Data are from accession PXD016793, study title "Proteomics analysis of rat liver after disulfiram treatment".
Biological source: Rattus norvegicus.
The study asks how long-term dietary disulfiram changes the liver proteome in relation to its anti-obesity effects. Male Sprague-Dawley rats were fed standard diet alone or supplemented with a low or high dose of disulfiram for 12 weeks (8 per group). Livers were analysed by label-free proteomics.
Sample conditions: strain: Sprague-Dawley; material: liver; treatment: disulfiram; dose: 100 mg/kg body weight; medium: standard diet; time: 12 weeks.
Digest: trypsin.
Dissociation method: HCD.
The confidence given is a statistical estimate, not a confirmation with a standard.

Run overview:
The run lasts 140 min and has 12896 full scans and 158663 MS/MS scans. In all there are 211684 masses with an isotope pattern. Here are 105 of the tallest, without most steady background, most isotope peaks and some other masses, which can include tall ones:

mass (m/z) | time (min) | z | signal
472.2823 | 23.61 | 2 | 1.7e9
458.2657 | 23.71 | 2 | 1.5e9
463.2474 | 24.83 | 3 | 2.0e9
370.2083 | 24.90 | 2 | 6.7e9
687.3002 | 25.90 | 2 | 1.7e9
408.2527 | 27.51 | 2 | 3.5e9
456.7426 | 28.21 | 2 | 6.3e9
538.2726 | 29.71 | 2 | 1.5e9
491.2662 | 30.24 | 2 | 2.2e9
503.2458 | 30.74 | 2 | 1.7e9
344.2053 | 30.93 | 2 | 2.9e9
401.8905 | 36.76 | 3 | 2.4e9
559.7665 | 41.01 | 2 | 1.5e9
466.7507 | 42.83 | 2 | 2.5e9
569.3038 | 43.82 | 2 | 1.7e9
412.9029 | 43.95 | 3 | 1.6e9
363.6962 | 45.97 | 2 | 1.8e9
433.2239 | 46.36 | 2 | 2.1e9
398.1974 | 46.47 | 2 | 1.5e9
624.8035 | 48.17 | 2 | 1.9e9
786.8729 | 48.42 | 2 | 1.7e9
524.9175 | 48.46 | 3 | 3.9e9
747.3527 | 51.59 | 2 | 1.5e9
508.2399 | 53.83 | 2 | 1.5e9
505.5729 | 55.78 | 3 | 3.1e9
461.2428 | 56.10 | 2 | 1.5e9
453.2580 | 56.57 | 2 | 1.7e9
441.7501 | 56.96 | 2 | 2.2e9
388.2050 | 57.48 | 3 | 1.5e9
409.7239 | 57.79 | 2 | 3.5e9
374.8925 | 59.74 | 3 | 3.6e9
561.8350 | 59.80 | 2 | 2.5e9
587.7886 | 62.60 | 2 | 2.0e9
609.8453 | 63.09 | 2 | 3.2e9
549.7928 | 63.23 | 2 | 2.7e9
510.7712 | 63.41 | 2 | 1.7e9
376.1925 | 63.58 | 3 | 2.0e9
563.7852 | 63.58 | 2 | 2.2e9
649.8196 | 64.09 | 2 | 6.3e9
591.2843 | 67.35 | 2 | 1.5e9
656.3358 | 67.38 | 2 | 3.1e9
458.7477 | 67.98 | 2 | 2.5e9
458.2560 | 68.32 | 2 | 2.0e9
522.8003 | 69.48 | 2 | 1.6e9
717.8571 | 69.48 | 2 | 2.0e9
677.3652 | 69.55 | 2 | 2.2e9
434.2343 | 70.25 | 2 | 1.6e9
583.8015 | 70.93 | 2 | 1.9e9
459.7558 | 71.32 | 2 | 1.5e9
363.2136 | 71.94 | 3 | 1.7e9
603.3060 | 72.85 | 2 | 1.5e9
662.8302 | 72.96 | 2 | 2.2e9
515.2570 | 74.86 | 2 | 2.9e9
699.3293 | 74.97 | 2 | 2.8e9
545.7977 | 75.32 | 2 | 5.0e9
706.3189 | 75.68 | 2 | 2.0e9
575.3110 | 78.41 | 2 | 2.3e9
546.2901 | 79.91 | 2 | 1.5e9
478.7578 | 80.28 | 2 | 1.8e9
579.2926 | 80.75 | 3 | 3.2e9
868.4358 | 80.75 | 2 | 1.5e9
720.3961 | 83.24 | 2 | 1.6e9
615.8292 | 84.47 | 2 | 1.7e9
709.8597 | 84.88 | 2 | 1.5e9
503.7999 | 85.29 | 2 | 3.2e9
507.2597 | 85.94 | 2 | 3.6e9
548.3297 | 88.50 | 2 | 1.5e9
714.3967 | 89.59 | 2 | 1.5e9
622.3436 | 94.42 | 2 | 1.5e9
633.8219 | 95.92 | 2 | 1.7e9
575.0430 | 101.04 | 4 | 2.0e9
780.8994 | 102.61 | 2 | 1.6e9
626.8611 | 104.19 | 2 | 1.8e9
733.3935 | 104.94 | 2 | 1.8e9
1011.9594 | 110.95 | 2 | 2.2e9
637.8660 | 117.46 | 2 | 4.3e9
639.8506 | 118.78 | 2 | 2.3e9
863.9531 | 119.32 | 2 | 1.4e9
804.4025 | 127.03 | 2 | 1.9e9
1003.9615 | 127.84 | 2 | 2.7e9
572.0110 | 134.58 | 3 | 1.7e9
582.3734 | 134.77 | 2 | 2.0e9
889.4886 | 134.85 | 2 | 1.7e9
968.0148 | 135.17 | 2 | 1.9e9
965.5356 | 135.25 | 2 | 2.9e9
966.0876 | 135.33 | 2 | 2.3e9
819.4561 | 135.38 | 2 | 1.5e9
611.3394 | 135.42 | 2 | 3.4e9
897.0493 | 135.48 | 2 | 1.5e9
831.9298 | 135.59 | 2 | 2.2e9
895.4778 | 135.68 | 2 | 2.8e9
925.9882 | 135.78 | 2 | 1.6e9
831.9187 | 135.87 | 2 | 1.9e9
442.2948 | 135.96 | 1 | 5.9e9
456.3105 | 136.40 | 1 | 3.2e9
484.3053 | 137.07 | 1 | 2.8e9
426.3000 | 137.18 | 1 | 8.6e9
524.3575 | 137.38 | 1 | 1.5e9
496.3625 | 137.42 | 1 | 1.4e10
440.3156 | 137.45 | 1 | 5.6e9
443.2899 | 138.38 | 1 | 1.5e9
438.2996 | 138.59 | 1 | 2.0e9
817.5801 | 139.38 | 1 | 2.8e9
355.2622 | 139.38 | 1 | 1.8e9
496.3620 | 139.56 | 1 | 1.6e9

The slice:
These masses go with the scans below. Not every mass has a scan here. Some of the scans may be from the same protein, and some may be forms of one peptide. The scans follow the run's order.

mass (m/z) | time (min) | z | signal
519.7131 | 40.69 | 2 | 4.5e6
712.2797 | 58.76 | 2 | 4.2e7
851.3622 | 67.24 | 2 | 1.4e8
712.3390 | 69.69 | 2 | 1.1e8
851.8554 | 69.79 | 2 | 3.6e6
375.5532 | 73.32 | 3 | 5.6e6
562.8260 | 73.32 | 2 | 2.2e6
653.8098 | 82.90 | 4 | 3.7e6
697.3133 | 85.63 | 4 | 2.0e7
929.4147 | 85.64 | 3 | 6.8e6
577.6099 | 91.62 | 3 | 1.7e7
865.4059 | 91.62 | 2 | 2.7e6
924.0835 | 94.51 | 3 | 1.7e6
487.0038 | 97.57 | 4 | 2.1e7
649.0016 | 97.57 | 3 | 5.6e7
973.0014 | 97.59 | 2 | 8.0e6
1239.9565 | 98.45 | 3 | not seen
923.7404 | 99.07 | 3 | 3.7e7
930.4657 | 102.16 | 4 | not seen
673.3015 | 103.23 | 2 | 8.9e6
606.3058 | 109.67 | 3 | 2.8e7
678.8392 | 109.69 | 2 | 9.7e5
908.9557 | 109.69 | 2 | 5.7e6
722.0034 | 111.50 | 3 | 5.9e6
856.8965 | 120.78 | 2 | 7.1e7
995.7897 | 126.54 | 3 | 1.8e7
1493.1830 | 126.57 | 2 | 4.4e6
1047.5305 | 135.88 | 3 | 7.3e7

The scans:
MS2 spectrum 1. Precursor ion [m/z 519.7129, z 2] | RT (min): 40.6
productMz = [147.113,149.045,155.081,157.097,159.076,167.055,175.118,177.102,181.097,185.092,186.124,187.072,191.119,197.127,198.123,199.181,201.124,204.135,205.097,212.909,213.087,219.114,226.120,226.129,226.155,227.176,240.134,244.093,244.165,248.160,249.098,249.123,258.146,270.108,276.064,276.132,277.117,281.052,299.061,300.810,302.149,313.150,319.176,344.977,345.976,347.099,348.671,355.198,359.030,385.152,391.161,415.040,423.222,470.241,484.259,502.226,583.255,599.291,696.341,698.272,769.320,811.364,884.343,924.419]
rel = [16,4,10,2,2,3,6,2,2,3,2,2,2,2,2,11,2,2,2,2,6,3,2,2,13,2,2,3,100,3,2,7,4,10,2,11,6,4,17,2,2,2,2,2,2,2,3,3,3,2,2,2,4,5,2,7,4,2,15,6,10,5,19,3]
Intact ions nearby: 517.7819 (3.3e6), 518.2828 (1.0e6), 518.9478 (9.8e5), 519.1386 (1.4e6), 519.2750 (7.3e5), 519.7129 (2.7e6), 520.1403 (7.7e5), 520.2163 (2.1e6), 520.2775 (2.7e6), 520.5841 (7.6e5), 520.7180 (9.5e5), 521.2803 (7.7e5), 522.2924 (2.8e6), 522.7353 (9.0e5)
Assigned peaks:
147.113	y1
423.222	y3
583.255	y4
698.272	y5
769.320	y6
884.343	y7
155.081	b2
270.108	b3
258.146	y2-H2O
347.099	int(ADC(+57.02))
Likeliest peptide: GPDADC(+57.02)FEK
Conf.: almost certain, 99%
From: Homogentisate 1,2-dioxygenase (Hgd, A6IR88)

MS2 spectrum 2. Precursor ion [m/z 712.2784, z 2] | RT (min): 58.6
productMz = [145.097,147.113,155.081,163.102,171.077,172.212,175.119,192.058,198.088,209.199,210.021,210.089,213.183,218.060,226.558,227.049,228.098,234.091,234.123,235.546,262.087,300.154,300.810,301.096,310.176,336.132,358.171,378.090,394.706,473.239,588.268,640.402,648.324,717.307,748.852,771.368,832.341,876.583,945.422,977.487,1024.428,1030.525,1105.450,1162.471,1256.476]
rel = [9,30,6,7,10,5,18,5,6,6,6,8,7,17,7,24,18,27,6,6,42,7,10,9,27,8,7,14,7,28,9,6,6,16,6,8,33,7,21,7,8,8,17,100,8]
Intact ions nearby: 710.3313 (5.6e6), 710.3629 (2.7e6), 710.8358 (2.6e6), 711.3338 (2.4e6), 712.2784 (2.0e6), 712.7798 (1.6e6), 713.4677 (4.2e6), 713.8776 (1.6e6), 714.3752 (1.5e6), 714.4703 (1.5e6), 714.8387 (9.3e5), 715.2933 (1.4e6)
Assigned peaks:
147.113	y1
310.176	y2
473.239	y3
588.268	y4
717.307	y5
832.341	y6
945.422	y7
1105.450	y8
1162.471	y9
262.087	b2
301.096	b3-H2O
234.091	a2
218.060	int(C(+57.02)G)
378.090	int(C(+57.02)GC(+57.02))
Likeliest peptide: TC(+57.02)GC(+57.02)LDEDYYK
Conf.: almost certain, 99%
From: Homogentisate 1,2-dioxygenase (Hgd, A6IR88)

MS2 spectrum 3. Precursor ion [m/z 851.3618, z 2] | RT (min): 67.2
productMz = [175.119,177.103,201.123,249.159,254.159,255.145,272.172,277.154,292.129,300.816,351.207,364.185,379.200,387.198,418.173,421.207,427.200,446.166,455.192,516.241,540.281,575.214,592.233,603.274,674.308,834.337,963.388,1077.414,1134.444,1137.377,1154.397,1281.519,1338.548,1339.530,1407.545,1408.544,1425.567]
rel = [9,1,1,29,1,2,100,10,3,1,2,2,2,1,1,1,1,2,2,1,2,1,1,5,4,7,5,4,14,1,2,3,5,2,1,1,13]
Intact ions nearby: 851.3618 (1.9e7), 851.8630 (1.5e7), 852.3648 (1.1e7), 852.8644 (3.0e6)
Assigned peaks:
175.119	y1
272.172	y2
387.198	y3
516.241	y4
603.274	y5
674.308	y6
834.337	y7
963.388	y8
1077.414	y9
1134.444	y10
1281.519	y11
1338.548	y12
1425.567	y13
277.154	b2
364.185	b3
421.207	b4
254.159	y2-H2O
255.145	y2-NH3
1407.545	y13-H2O
1408.544	y13-NH3
249.159	a2
201.123	int(IS)
292.129	int(SGF)
Likeliest peptide: YISGFGNEC(+57.02)ASEDPR
Conf.: almost certain, 99%
From: Homogentisate 1,2-dioxygenase (Hgd, A6IR88)

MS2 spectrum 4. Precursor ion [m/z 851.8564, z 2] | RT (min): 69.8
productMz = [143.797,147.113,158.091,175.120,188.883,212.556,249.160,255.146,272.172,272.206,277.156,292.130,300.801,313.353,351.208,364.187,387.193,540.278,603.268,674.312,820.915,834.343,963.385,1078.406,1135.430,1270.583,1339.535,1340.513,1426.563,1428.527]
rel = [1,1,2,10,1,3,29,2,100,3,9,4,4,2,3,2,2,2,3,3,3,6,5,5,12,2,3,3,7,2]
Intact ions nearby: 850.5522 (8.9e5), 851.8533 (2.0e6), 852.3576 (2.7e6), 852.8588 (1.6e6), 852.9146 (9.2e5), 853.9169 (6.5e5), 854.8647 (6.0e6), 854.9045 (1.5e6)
Against scan 3, the neutral mass is about 0.99 Da heavier. Recurring here: that scan's b3, y1, y2, y3, y5, y6, y7 and y8. Shifted by that mass: scan 3's y9 to 1078.406, y10 to 1135.430, y12 to 1339.535, y13 to 1426.563.
Assigned peaks:
175.120	y1
272.172	y2
387.193	y3
603.268	y5
674.312	y6
834.343	y7
963.385	y8
1078.406	y9
1135.430	y10
1339.535	y12
1426.563	y13
277.156	b2
364.187	b3
158.091	y1-NH3
255.146	y2-NH3
249.160	a2
292.130	int(SGF)
Likeliest peptide: YISGFGN(+0.98)EC(+57.02)ASEDPR
Conf.: almost certain, 99%
From: Homogentisate 1,2-dioxygenase (Hgd, A6IR88)

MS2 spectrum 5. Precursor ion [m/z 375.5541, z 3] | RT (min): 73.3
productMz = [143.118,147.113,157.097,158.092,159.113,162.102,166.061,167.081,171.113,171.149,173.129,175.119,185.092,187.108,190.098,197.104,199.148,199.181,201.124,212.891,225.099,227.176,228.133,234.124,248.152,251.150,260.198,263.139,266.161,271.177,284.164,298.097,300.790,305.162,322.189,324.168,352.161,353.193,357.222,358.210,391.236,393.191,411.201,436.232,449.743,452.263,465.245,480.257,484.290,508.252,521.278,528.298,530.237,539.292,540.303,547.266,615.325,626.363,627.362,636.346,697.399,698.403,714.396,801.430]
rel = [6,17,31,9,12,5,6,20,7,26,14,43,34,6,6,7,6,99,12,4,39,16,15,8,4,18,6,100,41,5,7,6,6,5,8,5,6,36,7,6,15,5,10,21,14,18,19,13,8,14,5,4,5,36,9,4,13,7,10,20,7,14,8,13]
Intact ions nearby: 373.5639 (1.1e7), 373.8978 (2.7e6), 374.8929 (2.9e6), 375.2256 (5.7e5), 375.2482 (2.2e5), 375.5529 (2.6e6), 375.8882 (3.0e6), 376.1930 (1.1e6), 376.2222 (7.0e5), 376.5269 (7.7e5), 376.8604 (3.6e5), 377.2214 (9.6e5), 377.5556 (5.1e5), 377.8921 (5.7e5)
Assigned peaks:
263.139	y2
391.236	y3
528.298	y4
615.325	y5
714.396	y6
801.430	y7
449.743	y8++
227.176	b2
199.181	a2
324.168	int(VSH)
353.193	int(SHK)
411.201	int(SVSH)
452.263	int(VSHK)
508.252	int(PSVSH)
636.346	int(PSVSHK)
Likeliest peptide: ILPSVSHKPF
Conf.: almost certain, 99%
From: Homogentisate 1,2-dioxygenase (Hgd, A6IR88)

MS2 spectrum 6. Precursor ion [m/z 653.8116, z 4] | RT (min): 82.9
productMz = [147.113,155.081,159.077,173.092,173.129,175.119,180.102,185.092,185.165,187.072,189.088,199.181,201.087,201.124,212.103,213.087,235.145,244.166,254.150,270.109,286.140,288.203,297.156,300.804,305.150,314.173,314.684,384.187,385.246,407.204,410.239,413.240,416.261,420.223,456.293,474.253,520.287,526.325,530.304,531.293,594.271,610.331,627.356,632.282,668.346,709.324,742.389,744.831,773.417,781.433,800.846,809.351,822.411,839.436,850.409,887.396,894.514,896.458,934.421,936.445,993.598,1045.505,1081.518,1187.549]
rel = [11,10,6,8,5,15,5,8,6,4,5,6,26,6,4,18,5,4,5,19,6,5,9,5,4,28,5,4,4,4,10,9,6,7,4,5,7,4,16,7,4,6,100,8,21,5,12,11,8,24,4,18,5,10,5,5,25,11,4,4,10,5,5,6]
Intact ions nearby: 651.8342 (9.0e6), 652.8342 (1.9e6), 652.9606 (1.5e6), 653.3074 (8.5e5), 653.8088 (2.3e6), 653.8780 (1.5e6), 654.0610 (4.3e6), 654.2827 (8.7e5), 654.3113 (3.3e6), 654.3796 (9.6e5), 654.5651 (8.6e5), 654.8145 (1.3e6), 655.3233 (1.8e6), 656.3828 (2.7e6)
Assigned peaks:
175.119	y1
288.203	y2
416.261	y3
530.304	y4
627.356	y5
742.389	y6
839.436	y7
420.223	y7++
896.458	y8
159.077	b2
709.324	b7
822.411	b8
936.445	b9
1187.549	b11
594.271	b11++
744.831	b13++
809.351	b14++
887.396	b16++
610.331	y5-NH3
254.150	b3-H2O
800.846	b14-NH3++
244.166	a3
155.081	int(GP)
173.129	int(SI-CO)
185.092	int(PD-CO)
201.124	int(SI)
212.103	int(PN)
213.087	int(PD)
270.109	int(GPD)
286.140	int(EVG)
Likeliest peptide: ASIDQGHINHNWDEVGPDPNQLR
Conf.: almost certain, 99%
From: Homogentisate 1,2-dioxygenase (Hgd, A6IR88)

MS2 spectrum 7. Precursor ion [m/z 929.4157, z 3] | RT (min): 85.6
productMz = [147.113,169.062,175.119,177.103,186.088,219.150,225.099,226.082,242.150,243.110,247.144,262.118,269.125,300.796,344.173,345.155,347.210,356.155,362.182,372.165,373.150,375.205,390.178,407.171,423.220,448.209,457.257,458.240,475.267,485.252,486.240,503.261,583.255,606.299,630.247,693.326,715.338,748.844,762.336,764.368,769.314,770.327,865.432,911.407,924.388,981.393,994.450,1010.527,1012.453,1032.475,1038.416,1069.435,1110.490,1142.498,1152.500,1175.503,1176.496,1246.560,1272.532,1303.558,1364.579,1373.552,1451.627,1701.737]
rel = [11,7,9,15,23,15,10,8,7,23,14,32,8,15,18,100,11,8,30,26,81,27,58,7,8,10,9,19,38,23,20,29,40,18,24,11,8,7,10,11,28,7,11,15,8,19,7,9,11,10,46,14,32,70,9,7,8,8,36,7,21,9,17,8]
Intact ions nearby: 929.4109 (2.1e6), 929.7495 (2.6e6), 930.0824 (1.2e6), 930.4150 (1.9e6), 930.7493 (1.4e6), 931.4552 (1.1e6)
Against scan 1, this peptide measures about 1747.81 Da heavier. The peaks in common include that scan's y1, y3, y4 and y6.
Assigned peaks:
147.113	y1
423.220	y3
583.255	y4
769.314	y6
981.393	y8
1038.416	y9
1272.532	y11
1373.552	y12
1142.498	y22++
186.088	b2
243.110	b3
390.178	b4
503.261	b5
1110.490	y22-CH4SO++
169.062	b2-NH3
225.099	b3-H2O
226.082	b3-NH3
372.165	b4-H2O
373.150	b4-NH3
485.252	b5-H2O
486.240	b5-NH3
748.844	b16-H2O++
362.182	a4
475.267	a5
262.118	int(GGF)
269.125	int(PGGG)
356.155	int(PGGGS)
375.205	int(GGFL)
Likeliest peptide: QGGFLPGGGSLHSAM(+15.99)TPHGPDADC(+57.02)FEK
Conf.: highly likely, 90%
From: Homogentisate 1,2-dioxygenase (Hgd, A6IR88)

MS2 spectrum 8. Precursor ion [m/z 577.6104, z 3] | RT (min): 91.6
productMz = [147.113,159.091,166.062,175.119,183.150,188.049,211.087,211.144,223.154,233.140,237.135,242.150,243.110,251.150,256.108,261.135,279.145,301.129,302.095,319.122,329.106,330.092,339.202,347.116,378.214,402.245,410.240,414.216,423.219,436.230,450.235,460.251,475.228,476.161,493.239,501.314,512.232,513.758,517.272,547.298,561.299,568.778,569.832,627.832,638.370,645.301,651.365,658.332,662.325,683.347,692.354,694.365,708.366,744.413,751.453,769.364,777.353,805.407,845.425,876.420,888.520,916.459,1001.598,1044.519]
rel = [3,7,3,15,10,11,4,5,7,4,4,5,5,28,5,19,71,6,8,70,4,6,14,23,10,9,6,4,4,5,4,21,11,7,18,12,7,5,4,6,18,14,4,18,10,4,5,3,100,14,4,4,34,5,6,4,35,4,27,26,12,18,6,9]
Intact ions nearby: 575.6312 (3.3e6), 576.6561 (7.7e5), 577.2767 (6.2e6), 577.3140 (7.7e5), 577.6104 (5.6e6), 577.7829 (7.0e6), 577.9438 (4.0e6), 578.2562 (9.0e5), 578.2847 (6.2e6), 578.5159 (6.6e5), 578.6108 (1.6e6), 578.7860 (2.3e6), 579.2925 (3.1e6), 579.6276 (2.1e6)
Assigned peaks:
175.119	y1
460.251	y4
561.299	y5
708.366	y6
845.425	y7
423.219	y7++
916.459	y8
1044.519	y9
627.832	y11++
692.354	y12++
347.116	b2
476.161	b3
513.758	y9-H2O++
683.347	y12-H2O++
329.106	b2-H2O
319.122	a2
339.202	int(PLQ)
410.240	int(PLQA)
547.298	int(PLQAH)
694.365	int(PLQAHF)
159.091	immonium W
Likeliest peptide: C(+57.02)WEPLQAHFTPTSR at M+1
Conf.: almost certain, 99%
From: Homogentisate 1,2-dioxygenase (Hgd, A6IR88)

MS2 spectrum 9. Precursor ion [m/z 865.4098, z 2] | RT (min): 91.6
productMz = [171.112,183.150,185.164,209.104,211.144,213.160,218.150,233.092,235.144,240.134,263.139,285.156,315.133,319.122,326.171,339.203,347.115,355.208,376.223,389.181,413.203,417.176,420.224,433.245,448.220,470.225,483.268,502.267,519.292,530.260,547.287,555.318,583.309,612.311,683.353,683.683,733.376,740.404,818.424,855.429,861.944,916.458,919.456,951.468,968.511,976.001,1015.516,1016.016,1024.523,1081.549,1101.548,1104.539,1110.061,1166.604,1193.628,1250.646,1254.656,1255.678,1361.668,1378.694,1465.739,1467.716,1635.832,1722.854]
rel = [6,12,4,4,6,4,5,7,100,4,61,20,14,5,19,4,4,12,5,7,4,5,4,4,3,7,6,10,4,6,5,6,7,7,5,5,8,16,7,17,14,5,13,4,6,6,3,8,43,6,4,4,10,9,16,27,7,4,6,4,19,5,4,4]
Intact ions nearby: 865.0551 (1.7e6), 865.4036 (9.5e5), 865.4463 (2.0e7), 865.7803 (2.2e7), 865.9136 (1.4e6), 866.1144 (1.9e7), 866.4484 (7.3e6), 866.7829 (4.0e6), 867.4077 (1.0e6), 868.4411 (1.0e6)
Assigned peaks:
916.458	y8
1254.656	y11
347.115	b2
683.353	y12-H2O++
319.122	a2
Likeliest peptide: C(+57.02)WEPLQAHFTPTSR
Conf.: about even, 60%
From: Homogentisate 1,2-dioxygenase (Hgd, A6IR88), if the peptide is right

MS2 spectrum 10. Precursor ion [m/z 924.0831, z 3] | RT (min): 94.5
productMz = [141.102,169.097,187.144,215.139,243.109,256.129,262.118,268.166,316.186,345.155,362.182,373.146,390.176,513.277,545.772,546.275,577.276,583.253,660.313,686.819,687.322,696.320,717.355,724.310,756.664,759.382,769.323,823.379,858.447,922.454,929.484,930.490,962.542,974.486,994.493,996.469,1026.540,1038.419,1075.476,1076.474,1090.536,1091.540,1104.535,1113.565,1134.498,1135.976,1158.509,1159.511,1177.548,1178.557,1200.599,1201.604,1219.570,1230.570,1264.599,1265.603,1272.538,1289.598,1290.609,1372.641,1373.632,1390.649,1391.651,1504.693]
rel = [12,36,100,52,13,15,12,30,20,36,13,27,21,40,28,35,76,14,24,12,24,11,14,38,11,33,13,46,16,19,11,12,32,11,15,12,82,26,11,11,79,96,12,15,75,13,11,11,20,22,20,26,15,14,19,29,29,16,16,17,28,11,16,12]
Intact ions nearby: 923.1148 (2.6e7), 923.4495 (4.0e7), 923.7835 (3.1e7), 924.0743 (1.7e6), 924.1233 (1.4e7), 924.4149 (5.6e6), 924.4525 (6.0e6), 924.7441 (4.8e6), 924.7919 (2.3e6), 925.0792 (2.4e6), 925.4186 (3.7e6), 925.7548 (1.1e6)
Against scan 7, this peptide measures about 16.00 Da lighter. Recurring here: that scan's b3, b4, y4, y6, y9 and y11. Moved by the same mass, divided by the ion's charge: that scan's y22++ to 1134.498.
Assigned peaks:
583.253	y4
769.323	y6
1038.419	y9
1272.538	y11
1134.498	y22++
243.109	b3
390.176	b4
373.146	b4-NH3
1090.536	b12-H2O
1091.540	b12-NH3
545.772	b12-H2O++
546.275	b12-NH3++
1178.557	b13-NH3
362.182	a4
262.118	int(GGF)
268.166	int(LPG)
Likeliest peptide: QGGFLPGGGSLHSAMTPHGPDADC(+57.02)FEK
Conf.: highly likely, 90%
From: Homogentisate 1,2-dioxygenase (Hgd, A6IR88)
Another precursor seems to contribute: TITSQWKEEDATLSSPAVVM(+15.99)PTM(+15.99)GR (3+), giving b2 215.139, b3 316.186, y5 577.276, b6 717.355, y6 724.310, y7 823.379, y8 922.454, y12 1264.599, b11 1289.598, b12 1390.649

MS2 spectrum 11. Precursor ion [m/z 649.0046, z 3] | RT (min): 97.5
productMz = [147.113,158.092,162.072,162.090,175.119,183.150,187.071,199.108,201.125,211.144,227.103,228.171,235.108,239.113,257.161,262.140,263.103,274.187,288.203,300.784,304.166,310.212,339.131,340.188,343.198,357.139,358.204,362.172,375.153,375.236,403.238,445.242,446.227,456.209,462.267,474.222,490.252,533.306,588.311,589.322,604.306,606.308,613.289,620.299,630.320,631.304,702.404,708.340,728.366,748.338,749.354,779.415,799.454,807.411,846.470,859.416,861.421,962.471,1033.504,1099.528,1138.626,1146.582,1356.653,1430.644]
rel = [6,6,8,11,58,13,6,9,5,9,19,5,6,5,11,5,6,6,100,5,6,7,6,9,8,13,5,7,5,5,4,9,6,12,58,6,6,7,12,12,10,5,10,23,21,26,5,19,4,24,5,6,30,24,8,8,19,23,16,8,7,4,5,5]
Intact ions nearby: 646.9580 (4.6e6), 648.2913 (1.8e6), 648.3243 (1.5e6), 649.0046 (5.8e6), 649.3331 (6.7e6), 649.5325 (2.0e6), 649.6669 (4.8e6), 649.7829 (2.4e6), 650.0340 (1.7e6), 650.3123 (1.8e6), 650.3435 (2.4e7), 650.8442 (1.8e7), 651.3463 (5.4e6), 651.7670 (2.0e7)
Assigned peaks:
175.119	y1
288.203	y2
588.311	y6
748.338	y7
861.421	y8
962.471	y9
1099.528	y10
1356.653	y13
728.366	y14++
859.416	y16++
606.308	y17+++
228.171	b2
343.198	b3
846.470	b8
158.092	y1-NH3
211.144	b2-NH3
362.172	int(VDF)
Likeliest peptide: KVDFVSGLHTLC(+57.02)GAGDIR
Conf.: almost certain, 99%
From: Homogentisate 1,2-dioxygenase (Hgd, A6IR88)

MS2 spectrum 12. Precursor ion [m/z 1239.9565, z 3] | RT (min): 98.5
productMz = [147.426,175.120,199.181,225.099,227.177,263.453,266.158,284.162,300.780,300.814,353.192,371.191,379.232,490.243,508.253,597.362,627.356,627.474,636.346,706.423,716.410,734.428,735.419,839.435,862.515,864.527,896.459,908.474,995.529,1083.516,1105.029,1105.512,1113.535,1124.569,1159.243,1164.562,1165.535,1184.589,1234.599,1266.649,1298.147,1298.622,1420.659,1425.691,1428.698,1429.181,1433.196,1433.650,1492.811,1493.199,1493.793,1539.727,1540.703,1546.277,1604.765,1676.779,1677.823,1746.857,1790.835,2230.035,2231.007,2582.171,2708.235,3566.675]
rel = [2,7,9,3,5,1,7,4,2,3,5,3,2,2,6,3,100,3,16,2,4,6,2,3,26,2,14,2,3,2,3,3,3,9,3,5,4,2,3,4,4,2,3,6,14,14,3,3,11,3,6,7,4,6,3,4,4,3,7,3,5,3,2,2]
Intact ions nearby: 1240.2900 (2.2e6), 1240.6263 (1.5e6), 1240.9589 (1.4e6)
Relative to scan 6, this peptide measures about 1105.63 Da heavier. Recurring here: that scan's y1, y5, y7 and y8.
Assigned peaks:
175.120	y1
627.356	y5
839.435	y7
896.459	y8
995.529	y9
1124.569	y10
1425.691	y12
1539.727	y13
1676.779	y14
1790.835	y15
1113.535	y19++
1428.698	y25++
1604.765	y28++
1164.562	y31+++
227.177	b2
597.362	b6
734.428	b7
862.515	b8
1492.811	b14
1546.277	b28++
1105.029	y19-NH3++
716.410	b7-H2O
199.181	a2
706.423	a7
225.099	int(SH)
284.162	int(PSV)
353.192	int(SHK)
371.191	int(PSVS)
508.253	int(PSVSH)
636.346	int(PSVSHK)
Likeliest peptide: ILPSVSHKPFASIDQGHINHNWDEVGPDPNQLR
Conf.: almost certain, 99%
From: Homogentisate 1,2-dioxygenase (Hgd, A6IR88)

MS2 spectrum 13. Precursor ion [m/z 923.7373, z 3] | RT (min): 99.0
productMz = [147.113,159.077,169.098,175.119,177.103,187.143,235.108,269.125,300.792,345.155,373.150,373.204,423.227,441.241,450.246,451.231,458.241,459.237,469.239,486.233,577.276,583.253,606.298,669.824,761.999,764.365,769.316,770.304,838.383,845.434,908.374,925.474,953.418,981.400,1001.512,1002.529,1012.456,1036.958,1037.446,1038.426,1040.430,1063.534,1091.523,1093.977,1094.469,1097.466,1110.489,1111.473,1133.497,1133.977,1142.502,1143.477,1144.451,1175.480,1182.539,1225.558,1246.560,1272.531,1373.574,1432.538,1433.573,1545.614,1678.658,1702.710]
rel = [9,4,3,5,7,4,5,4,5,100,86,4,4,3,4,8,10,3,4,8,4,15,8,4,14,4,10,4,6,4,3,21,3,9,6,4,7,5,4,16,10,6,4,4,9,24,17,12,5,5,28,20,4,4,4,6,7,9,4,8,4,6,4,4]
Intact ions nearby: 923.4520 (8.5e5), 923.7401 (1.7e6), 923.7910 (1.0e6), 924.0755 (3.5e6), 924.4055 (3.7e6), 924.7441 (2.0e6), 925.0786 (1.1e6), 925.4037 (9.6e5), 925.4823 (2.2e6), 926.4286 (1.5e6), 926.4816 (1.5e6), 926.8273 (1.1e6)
Relative to scan 7, this peptide measures about 17.04 Da lighter. Recurring here: scan 7's y3, y4, y6, y8, y9, y11, y12 and y22++. Shifted by that mass: that scan's b4 to 373.150, b5 to 486.233.
Assigned peaks:
147.113	y1
423.227	y3
583.253	y4
769.316	y6
981.400	y8
1038.426	y9
1175.480	y10
1272.531	y11
1373.574	y12
1678.658	y15
908.374	y16++
1036.958	y19++
1142.502	y22++
373.150	b4
486.233	b5
1091.523	b12
1093.977	b23++
1110.489	y22-CH4SO++
1133.497	y22-H2O++
1133.977	y22-NH3++
345.155	a4
458.241	a5
1063.534	a12
269.125	int(PGGG)
469.239	int(PGGGSL)
1094.469	b23++ isotope
Likeliest peptide: (-17.03)-QGGFLPGGGSLHSAM(+15.99)TPHGPDADC(+57.02)FEK
Conf.: almost certain, 99%
From: Homogentisate 1,2-dioxygenase (Hgd, A6IR88)

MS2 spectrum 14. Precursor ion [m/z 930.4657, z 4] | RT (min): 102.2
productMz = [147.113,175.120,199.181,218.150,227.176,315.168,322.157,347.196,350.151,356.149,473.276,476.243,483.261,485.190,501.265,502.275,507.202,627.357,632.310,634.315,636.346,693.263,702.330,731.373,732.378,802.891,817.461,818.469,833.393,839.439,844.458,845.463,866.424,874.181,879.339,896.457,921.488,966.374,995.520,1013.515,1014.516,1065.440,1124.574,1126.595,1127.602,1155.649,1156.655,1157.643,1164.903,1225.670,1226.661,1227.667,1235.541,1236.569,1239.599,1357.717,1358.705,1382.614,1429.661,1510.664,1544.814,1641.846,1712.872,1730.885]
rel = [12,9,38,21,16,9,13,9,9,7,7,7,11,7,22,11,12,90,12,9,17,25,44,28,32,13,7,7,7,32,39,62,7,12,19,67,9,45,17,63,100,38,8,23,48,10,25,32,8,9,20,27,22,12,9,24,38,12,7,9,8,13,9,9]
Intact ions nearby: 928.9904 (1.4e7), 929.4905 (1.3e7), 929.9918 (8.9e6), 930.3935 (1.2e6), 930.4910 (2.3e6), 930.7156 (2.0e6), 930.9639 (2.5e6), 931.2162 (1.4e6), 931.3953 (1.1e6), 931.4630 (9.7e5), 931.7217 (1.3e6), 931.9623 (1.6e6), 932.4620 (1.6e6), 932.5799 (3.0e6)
Assigned peaks:
175.120	y1
627.357	y5
839.439	y7
896.457	y8
995.520	y9
1124.574	y10
1239.599	y11
1164.903	y31+++
227.176	b2
199.181	a2
636.346	int(PSVSHK)
Likeliest peptide: ILPSVSHKPFASIDQGHINHN(+0.98)WDEVGPDPNQLR
Conf.: less likely, 30%
Lower-ranked matches: ILPSVSHKPFASIDQGHIN(+0.98)HNWDEVGPDPNQLR (less likely, 30%); ILPSVSHKPFASIDQ(+0.98)GHINHNWDEVGPDPNQLR (less likely, 10%); ILPSVSHKPFASIDQGHINHNWDEVGPDPNQLR at M+1 (less likely, 10%)
From: Homogentisate 1,2-dioxygenase (Hgd, A6IR88), if the peptide is right

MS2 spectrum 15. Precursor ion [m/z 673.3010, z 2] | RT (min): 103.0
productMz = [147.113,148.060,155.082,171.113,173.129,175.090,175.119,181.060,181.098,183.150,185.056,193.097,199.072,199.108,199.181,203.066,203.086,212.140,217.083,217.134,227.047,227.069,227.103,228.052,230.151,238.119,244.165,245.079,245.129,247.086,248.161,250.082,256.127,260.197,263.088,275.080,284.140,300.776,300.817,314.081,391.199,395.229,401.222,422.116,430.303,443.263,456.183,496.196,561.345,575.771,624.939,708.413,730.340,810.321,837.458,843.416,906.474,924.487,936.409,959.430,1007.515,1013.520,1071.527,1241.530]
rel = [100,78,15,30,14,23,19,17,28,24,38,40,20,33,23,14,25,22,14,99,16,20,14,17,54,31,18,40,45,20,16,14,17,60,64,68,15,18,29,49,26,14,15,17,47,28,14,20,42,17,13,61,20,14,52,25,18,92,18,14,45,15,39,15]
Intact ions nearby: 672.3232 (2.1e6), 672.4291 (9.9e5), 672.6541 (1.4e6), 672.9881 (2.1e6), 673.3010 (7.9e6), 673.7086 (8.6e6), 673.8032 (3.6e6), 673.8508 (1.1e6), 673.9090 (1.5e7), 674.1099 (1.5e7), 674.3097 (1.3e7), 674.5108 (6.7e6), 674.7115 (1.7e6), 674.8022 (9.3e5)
Assigned peaks:
147.113	y1
260.197	y2
430.303	y4
561.345	y5
708.413	y6
837.458	y7
924.487	y8
1071.527	y9
275.080	b2
422.116	b3
906.474	y8-H2O
247.086	a2
Likeliest peptide: NC(+57.02)M(+15.99)SEFMGLIK
Conf.: almost certain, 99%
From: Homogentisate 1,2-dioxygenase (Hgd, A6IR88)

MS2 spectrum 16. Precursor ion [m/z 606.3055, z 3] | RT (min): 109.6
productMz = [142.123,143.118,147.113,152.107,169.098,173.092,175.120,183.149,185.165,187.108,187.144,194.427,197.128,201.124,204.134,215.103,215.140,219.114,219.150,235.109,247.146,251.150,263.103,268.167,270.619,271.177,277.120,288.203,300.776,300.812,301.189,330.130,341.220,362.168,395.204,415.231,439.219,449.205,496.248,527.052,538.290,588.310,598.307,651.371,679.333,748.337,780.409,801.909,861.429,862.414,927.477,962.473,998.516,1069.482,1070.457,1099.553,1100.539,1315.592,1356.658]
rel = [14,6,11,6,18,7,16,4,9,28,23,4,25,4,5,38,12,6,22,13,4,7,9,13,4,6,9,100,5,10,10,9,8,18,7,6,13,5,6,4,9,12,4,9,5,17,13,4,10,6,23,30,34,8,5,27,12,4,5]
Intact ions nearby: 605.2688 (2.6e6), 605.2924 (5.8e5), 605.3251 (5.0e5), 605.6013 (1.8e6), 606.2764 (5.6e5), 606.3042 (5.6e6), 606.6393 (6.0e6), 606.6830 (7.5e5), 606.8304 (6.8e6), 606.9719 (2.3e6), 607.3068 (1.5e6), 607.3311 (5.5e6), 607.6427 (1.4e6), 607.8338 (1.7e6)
Against scan 11, the neutral mass is about 128.10 Da lighter. Shared peaks include that scan's y1, y2, y6, y7, y8, y9 and y13. Moved by the same mass: scan 11's b3 to 215.103 (b2 here).
Assigned peaks:
175.120	y1
288.203	y2
588.310	y6
748.337	y7
861.429	y8
962.473	y9
1356.658	y13
801.909	y15++
215.103	b2
362.168	b3
679.333	b13++
271.177	y2-NH3
598.307	y11-NH3++
187.108	a2
395.204	int(SGLH)
449.205	int(DFVS)
Likeliest peptide: VDFVSGLHTLC(+57.02)GAGDIR
Conf.: almost certain, 99%
From: Homogentisate 1,2-dioxygenase (Hgd, A6IR88)

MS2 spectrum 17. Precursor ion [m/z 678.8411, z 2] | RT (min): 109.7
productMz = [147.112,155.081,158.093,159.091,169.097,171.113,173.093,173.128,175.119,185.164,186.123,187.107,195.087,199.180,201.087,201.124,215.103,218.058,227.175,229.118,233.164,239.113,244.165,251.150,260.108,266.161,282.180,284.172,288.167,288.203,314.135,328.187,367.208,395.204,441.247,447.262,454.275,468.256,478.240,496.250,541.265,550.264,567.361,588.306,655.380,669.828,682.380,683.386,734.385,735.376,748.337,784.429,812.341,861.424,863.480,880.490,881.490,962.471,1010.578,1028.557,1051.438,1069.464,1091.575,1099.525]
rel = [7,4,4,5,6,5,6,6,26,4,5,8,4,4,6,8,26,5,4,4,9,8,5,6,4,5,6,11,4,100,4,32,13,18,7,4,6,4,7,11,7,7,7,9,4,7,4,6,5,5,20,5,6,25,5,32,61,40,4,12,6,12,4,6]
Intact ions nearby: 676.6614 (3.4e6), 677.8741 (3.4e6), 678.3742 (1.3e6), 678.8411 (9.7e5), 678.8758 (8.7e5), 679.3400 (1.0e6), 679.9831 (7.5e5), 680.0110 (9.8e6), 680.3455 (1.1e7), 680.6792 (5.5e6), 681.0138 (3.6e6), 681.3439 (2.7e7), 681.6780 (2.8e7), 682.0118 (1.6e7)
Against scan 16, the neutral mass is about 460.23 Da lighter. The two peak together, so the shorter may have broken off the longer in the ion source. Shared peaks include that scan's y1, y2, y6, y7, y8 and y9.
Assigned peaks:
175.119	y1
288.203	y2
588.306	y6
748.337	y7
861.424	y8
962.471	y9
1099.525	y10
550.264	y10++
395.204	b4
496.250	b5
1069.464	b11
158.093	y1-NH3
541.265	y10-H2O++
478.240	b5-H2O
367.208	a4
468.256	a5
669.828	precursor-H2O++
171.113	int(GL)
201.124	int(DI-CO)
218.058	int(C(+57.02)G)
229.118	int(DI)
239.113	int(HT)
251.150	int(LH)
Likeliest peptide: SGLHTLC(+57.02)GAGDIR
Conf.: almost certain, 99%
From: Homogentisate 1,2-dioxygenase (Hgd, A6IR88)

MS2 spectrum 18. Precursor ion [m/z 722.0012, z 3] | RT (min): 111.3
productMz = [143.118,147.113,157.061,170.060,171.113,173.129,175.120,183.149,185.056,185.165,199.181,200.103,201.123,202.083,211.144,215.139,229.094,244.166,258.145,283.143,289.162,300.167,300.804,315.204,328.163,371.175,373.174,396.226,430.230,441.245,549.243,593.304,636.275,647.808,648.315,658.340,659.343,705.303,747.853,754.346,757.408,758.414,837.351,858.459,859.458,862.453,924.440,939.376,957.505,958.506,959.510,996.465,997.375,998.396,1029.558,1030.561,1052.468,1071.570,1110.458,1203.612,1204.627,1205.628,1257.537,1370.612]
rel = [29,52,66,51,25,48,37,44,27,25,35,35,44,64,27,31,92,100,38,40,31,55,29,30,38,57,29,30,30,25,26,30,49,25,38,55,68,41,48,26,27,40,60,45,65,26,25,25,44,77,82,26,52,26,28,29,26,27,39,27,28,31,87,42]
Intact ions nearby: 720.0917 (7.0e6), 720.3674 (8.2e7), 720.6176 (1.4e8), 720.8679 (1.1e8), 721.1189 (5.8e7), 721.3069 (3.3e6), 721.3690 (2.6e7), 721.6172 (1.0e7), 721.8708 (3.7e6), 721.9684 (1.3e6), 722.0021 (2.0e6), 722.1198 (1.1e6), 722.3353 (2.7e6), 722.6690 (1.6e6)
Assigned peaks:
175.120	y1
289.162	y2
549.243	y4
636.275	y5
837.351	y7
997.375	y8
1110.458	y9
1257.537	y10
1370.612	y11
754.346	y12++
924.440	y16++
202.083	b2
705.303	y6-H2O
185.056	b2-NH3
Likeliest peptide: SNN(+0.98)GLAVHIFLC(+57.02)NSSMENR
Conf.: highly likely, 95%
From: Homogentisate 1,2-dioxygenase (Hgd, A6IR88)

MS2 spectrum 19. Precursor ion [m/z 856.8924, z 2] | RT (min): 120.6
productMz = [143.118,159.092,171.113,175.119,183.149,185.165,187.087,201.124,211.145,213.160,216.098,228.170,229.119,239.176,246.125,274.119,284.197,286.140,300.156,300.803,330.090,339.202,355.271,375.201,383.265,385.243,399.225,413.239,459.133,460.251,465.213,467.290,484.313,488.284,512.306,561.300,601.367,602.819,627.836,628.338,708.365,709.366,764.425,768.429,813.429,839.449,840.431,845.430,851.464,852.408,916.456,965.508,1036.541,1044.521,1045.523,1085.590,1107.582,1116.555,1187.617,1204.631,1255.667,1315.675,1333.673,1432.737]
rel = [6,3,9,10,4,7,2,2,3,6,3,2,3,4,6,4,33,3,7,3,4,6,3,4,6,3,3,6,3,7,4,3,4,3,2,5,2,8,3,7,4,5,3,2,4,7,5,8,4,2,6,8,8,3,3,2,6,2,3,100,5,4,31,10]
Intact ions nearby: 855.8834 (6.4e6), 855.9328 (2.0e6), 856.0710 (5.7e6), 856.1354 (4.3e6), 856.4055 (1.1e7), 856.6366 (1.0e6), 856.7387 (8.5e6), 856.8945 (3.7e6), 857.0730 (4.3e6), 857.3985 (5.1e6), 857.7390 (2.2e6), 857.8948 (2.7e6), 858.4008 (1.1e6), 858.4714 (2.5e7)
Assigned peaks:
175.119	y1
460.251	y4
561.300	y5
708.365	y6
845.430	y7
916.456	y8
1044.521	y9
627.836	y11++
330.090	b2
459.133	b3
159.092	immonium W
1045.523	y9 isotope
Likeliest peptide: C(+39.99)WEPLQAHFTPTSR
Conf.: about even, 40%
From: Homogentisate 1,2-dioxygenase (Hgd, A6IR88), if the peptide is right

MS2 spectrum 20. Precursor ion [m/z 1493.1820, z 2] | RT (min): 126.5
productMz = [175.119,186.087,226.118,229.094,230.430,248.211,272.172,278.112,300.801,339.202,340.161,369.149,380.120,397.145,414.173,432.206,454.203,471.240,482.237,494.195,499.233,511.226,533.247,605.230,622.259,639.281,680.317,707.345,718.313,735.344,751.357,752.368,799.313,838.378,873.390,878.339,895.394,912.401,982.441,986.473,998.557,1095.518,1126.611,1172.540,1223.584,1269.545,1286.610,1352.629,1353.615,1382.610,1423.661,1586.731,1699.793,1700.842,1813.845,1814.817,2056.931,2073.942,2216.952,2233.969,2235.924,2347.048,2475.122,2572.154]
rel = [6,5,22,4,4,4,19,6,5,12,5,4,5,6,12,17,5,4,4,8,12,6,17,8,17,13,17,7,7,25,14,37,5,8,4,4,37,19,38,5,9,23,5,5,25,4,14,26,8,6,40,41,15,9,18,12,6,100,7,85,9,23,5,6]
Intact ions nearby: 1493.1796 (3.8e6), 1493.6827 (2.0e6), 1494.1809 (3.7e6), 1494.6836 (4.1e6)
Assigned peaks:
175.119	y1
272.172	y2
432.206	y3
533.247	y4
680.317	y5
751.357	y6
838.378	y7
895.394	y8
982.441	y9
1095.518	y10
1223.584	y11
1352.629	y12
1423.661	y13
1586.731	y14
1699.793	y15
1813.845	y16
2073.942	y18
2233.969	y19
2347.048	y20
2475.122	y21
2572.154	y22
1286.610	y22++
186.087	b2
414.173	b4
511.226	b5
639.281	b6
752.368	b7
912.401	b8
2056.931	y18-NH3
2216.952	y19-NH3
397.145	b4-NH3
494.195	b5-NH3
622.259	b6-NH3
735.344	b7-NH3
1269.545	b11-NH3
1382.610	b12-NH3
226.118	int(PQ)
229.094	int(NN)
278.112	int(YN)
339.202	int(PQI)
340.161	int(NPQ)
454.203	int(QNNP)
499.233	int(PQIC(+57.02))
Likeliest peptide: GQNNPQIC(+57.02)PYNLYAEQLSGSAFTC(+57.02)PR
Conf.: almost certain, 99%
From: Homogentisate 1,2-dioxygenase (Hgd, A6IR88)

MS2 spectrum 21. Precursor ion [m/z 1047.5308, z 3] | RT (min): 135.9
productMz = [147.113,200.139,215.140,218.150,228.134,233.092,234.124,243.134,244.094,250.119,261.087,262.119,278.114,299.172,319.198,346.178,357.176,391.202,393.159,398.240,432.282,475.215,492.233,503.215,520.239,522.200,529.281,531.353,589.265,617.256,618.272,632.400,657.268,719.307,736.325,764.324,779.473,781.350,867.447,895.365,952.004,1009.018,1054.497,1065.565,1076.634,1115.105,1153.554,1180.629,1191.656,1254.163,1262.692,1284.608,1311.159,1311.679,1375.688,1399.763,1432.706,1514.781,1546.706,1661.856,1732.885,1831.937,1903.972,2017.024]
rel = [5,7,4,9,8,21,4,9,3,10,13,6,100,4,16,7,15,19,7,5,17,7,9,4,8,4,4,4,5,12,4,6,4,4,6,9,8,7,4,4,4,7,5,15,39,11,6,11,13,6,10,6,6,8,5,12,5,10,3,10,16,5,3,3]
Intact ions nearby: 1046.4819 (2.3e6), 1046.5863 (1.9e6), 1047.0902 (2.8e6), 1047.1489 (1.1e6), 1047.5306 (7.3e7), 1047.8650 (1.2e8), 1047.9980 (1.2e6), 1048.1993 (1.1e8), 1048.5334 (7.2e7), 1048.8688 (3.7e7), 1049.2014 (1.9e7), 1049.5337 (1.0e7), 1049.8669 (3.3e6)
Assigned peaks:
147.113	y1
218.150	y2
319.198	y3
432.282	y4
531.353	y5
632.400	y6
779.473	y7
1076.634	y10
1191.656	y11
1262.692	y12
1399.763	y13
1514.781	y14
1661.856	y15
1732.885	y16
1831.937	y17
952.004	y18++
2017.024	y19
1009.018	y19++
1065.565	y20++
1115.105	y21++
1180.629	y22++
1254.163	y23++
1311.159	y24++
1375.688	y25++
278.114	b2
391.202	b3
520.239	b4
781.350	b6
200.139	y2-H2O
261.087	b2-NH3
503.215	b4-NH3
617.256	b5-NH3
764.324	b6-NH3
895.365	b7-NH3
250.119	a2
215.140	int(LT)
228.134	int(NL)
234.124	int(NF-CO)
243.134	int(LE)
244.094	int(EN)
262.119	int(NF)
299.172	int(INA)
357.176	int(NLE)
393.159	int(NFM)
398.240	int(VINA)
522.200	int(ENFM)
Likeliest peptide: YNLENFMVINAVAFDHADPSIFTVLTAK
Conf.: almost certain, 99%
From: Homogentisate 1,2-dioxygenase (Hgd, A6IR88)

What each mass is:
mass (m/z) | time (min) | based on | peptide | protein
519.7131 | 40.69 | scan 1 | GPDADC(+57.02)FEK | Hgd
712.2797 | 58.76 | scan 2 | TC(+57.02)GC(+57.02)LDEDYYK | Hgd
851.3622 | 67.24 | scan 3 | YISGFGNEC(+57.02)ASEDPR | Hgd
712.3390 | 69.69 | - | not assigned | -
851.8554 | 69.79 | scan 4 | YISGFGN(+0.98)EC(+57.02)ASEDPR | Hgd
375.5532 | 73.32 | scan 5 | ILPSVSHKPF | Hgd
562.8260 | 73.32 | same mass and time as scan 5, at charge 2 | ILPSVSHKPF | Hgd
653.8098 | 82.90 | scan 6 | ASIDQGHINHNWDEVGPDPNQLR | Hgd
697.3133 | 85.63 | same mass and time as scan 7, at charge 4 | QGGFLPGGGSLHSAM(+15.99)TPHGPDADC(+57.02)FEK | Hgd
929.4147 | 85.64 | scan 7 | QGGFLPGGGSLHSAM(+15.99)TPHGPDADC(+57.02)FEK | Hgd
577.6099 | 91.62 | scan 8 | C(+57.02)WEPLQAHFTPTSR at M+1 | Hgd
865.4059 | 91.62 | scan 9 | C(+57.02)WEPLQAHFTPTSR (uncertain) | Hgd, if the peptide is right
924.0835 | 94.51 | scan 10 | QGGFLPGGGSLHSAMTPHGPDADC(+57.02)FEK | Hgd
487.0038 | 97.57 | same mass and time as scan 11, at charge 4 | KVDFVSGLHTLC(+57.02)GAGDIR | Hgd
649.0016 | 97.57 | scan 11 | KVDFVSGLHTLC(+57.02)GAGDIR | Hgd
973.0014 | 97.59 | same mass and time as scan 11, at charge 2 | KVDFVSGLHTLC(+57.02)GAGDIR | Hgd
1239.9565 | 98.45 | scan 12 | ILPSVSHKPFASIDQGHINHNWDEVGPDPNQLR | Hgd
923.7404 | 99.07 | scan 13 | (-17.03)-QGGFLPGGGSLHSAM(+15.99)TPHGPDADC(+57.02)FEK | Hgd
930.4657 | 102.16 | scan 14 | ILPSVSHKPFASIDQGHINHN(+0.98)WDEVGPDPNQLR (only a guess) | Hgd, if the peptide is right
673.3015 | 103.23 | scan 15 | NC(+57.02)M(+15.99)SEFMGLIK | Hgd
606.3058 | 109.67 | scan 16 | VDFVSGLHTLC(+57.02)GAGDIR | Hgd
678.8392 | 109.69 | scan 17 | SGLHTLC(+57.02)GAGDIR | Hgd
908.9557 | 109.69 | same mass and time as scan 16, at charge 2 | VDFVSGLHTLC(+57.02)GAGDIR | Hgd
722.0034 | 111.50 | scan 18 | SNN(+0.98)GLAVHIFLC(+57.02)NSSMENR | Hgd
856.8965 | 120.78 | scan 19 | C(+39.99)WEPLQAHFTPTSR (only a guess) | Hgd, if the peptide is right
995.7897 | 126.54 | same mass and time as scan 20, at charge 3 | GQNNPQIC(+57.02)PYNLYAEQLSGSAFTC(+57.02)PR | Hgd
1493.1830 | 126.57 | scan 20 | GQNNPQIC(+57.02)PYNLYAEQLSGSAFTC(+57.02)PR | Hgd
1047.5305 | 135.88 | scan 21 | YNLENFMVINAVAFDHADPSIFTVLTAK | Hgd

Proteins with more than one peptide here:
- Scans 1, 2, 3, 4, 5, 6, 7, 8, 10, 11, 12, 13, 15, 16, 17, 18, 20 and 21: 15 peptides of Homogentisate 1,2-dioxygenase (Hgd, A6IR88). These scans cover residues 6-20, 28-53, 64-96, 109-145, 277-304, 337-347, 354-380 and 415-439 of its 445 residues. Scans 9, 14 and 19 may belong here too.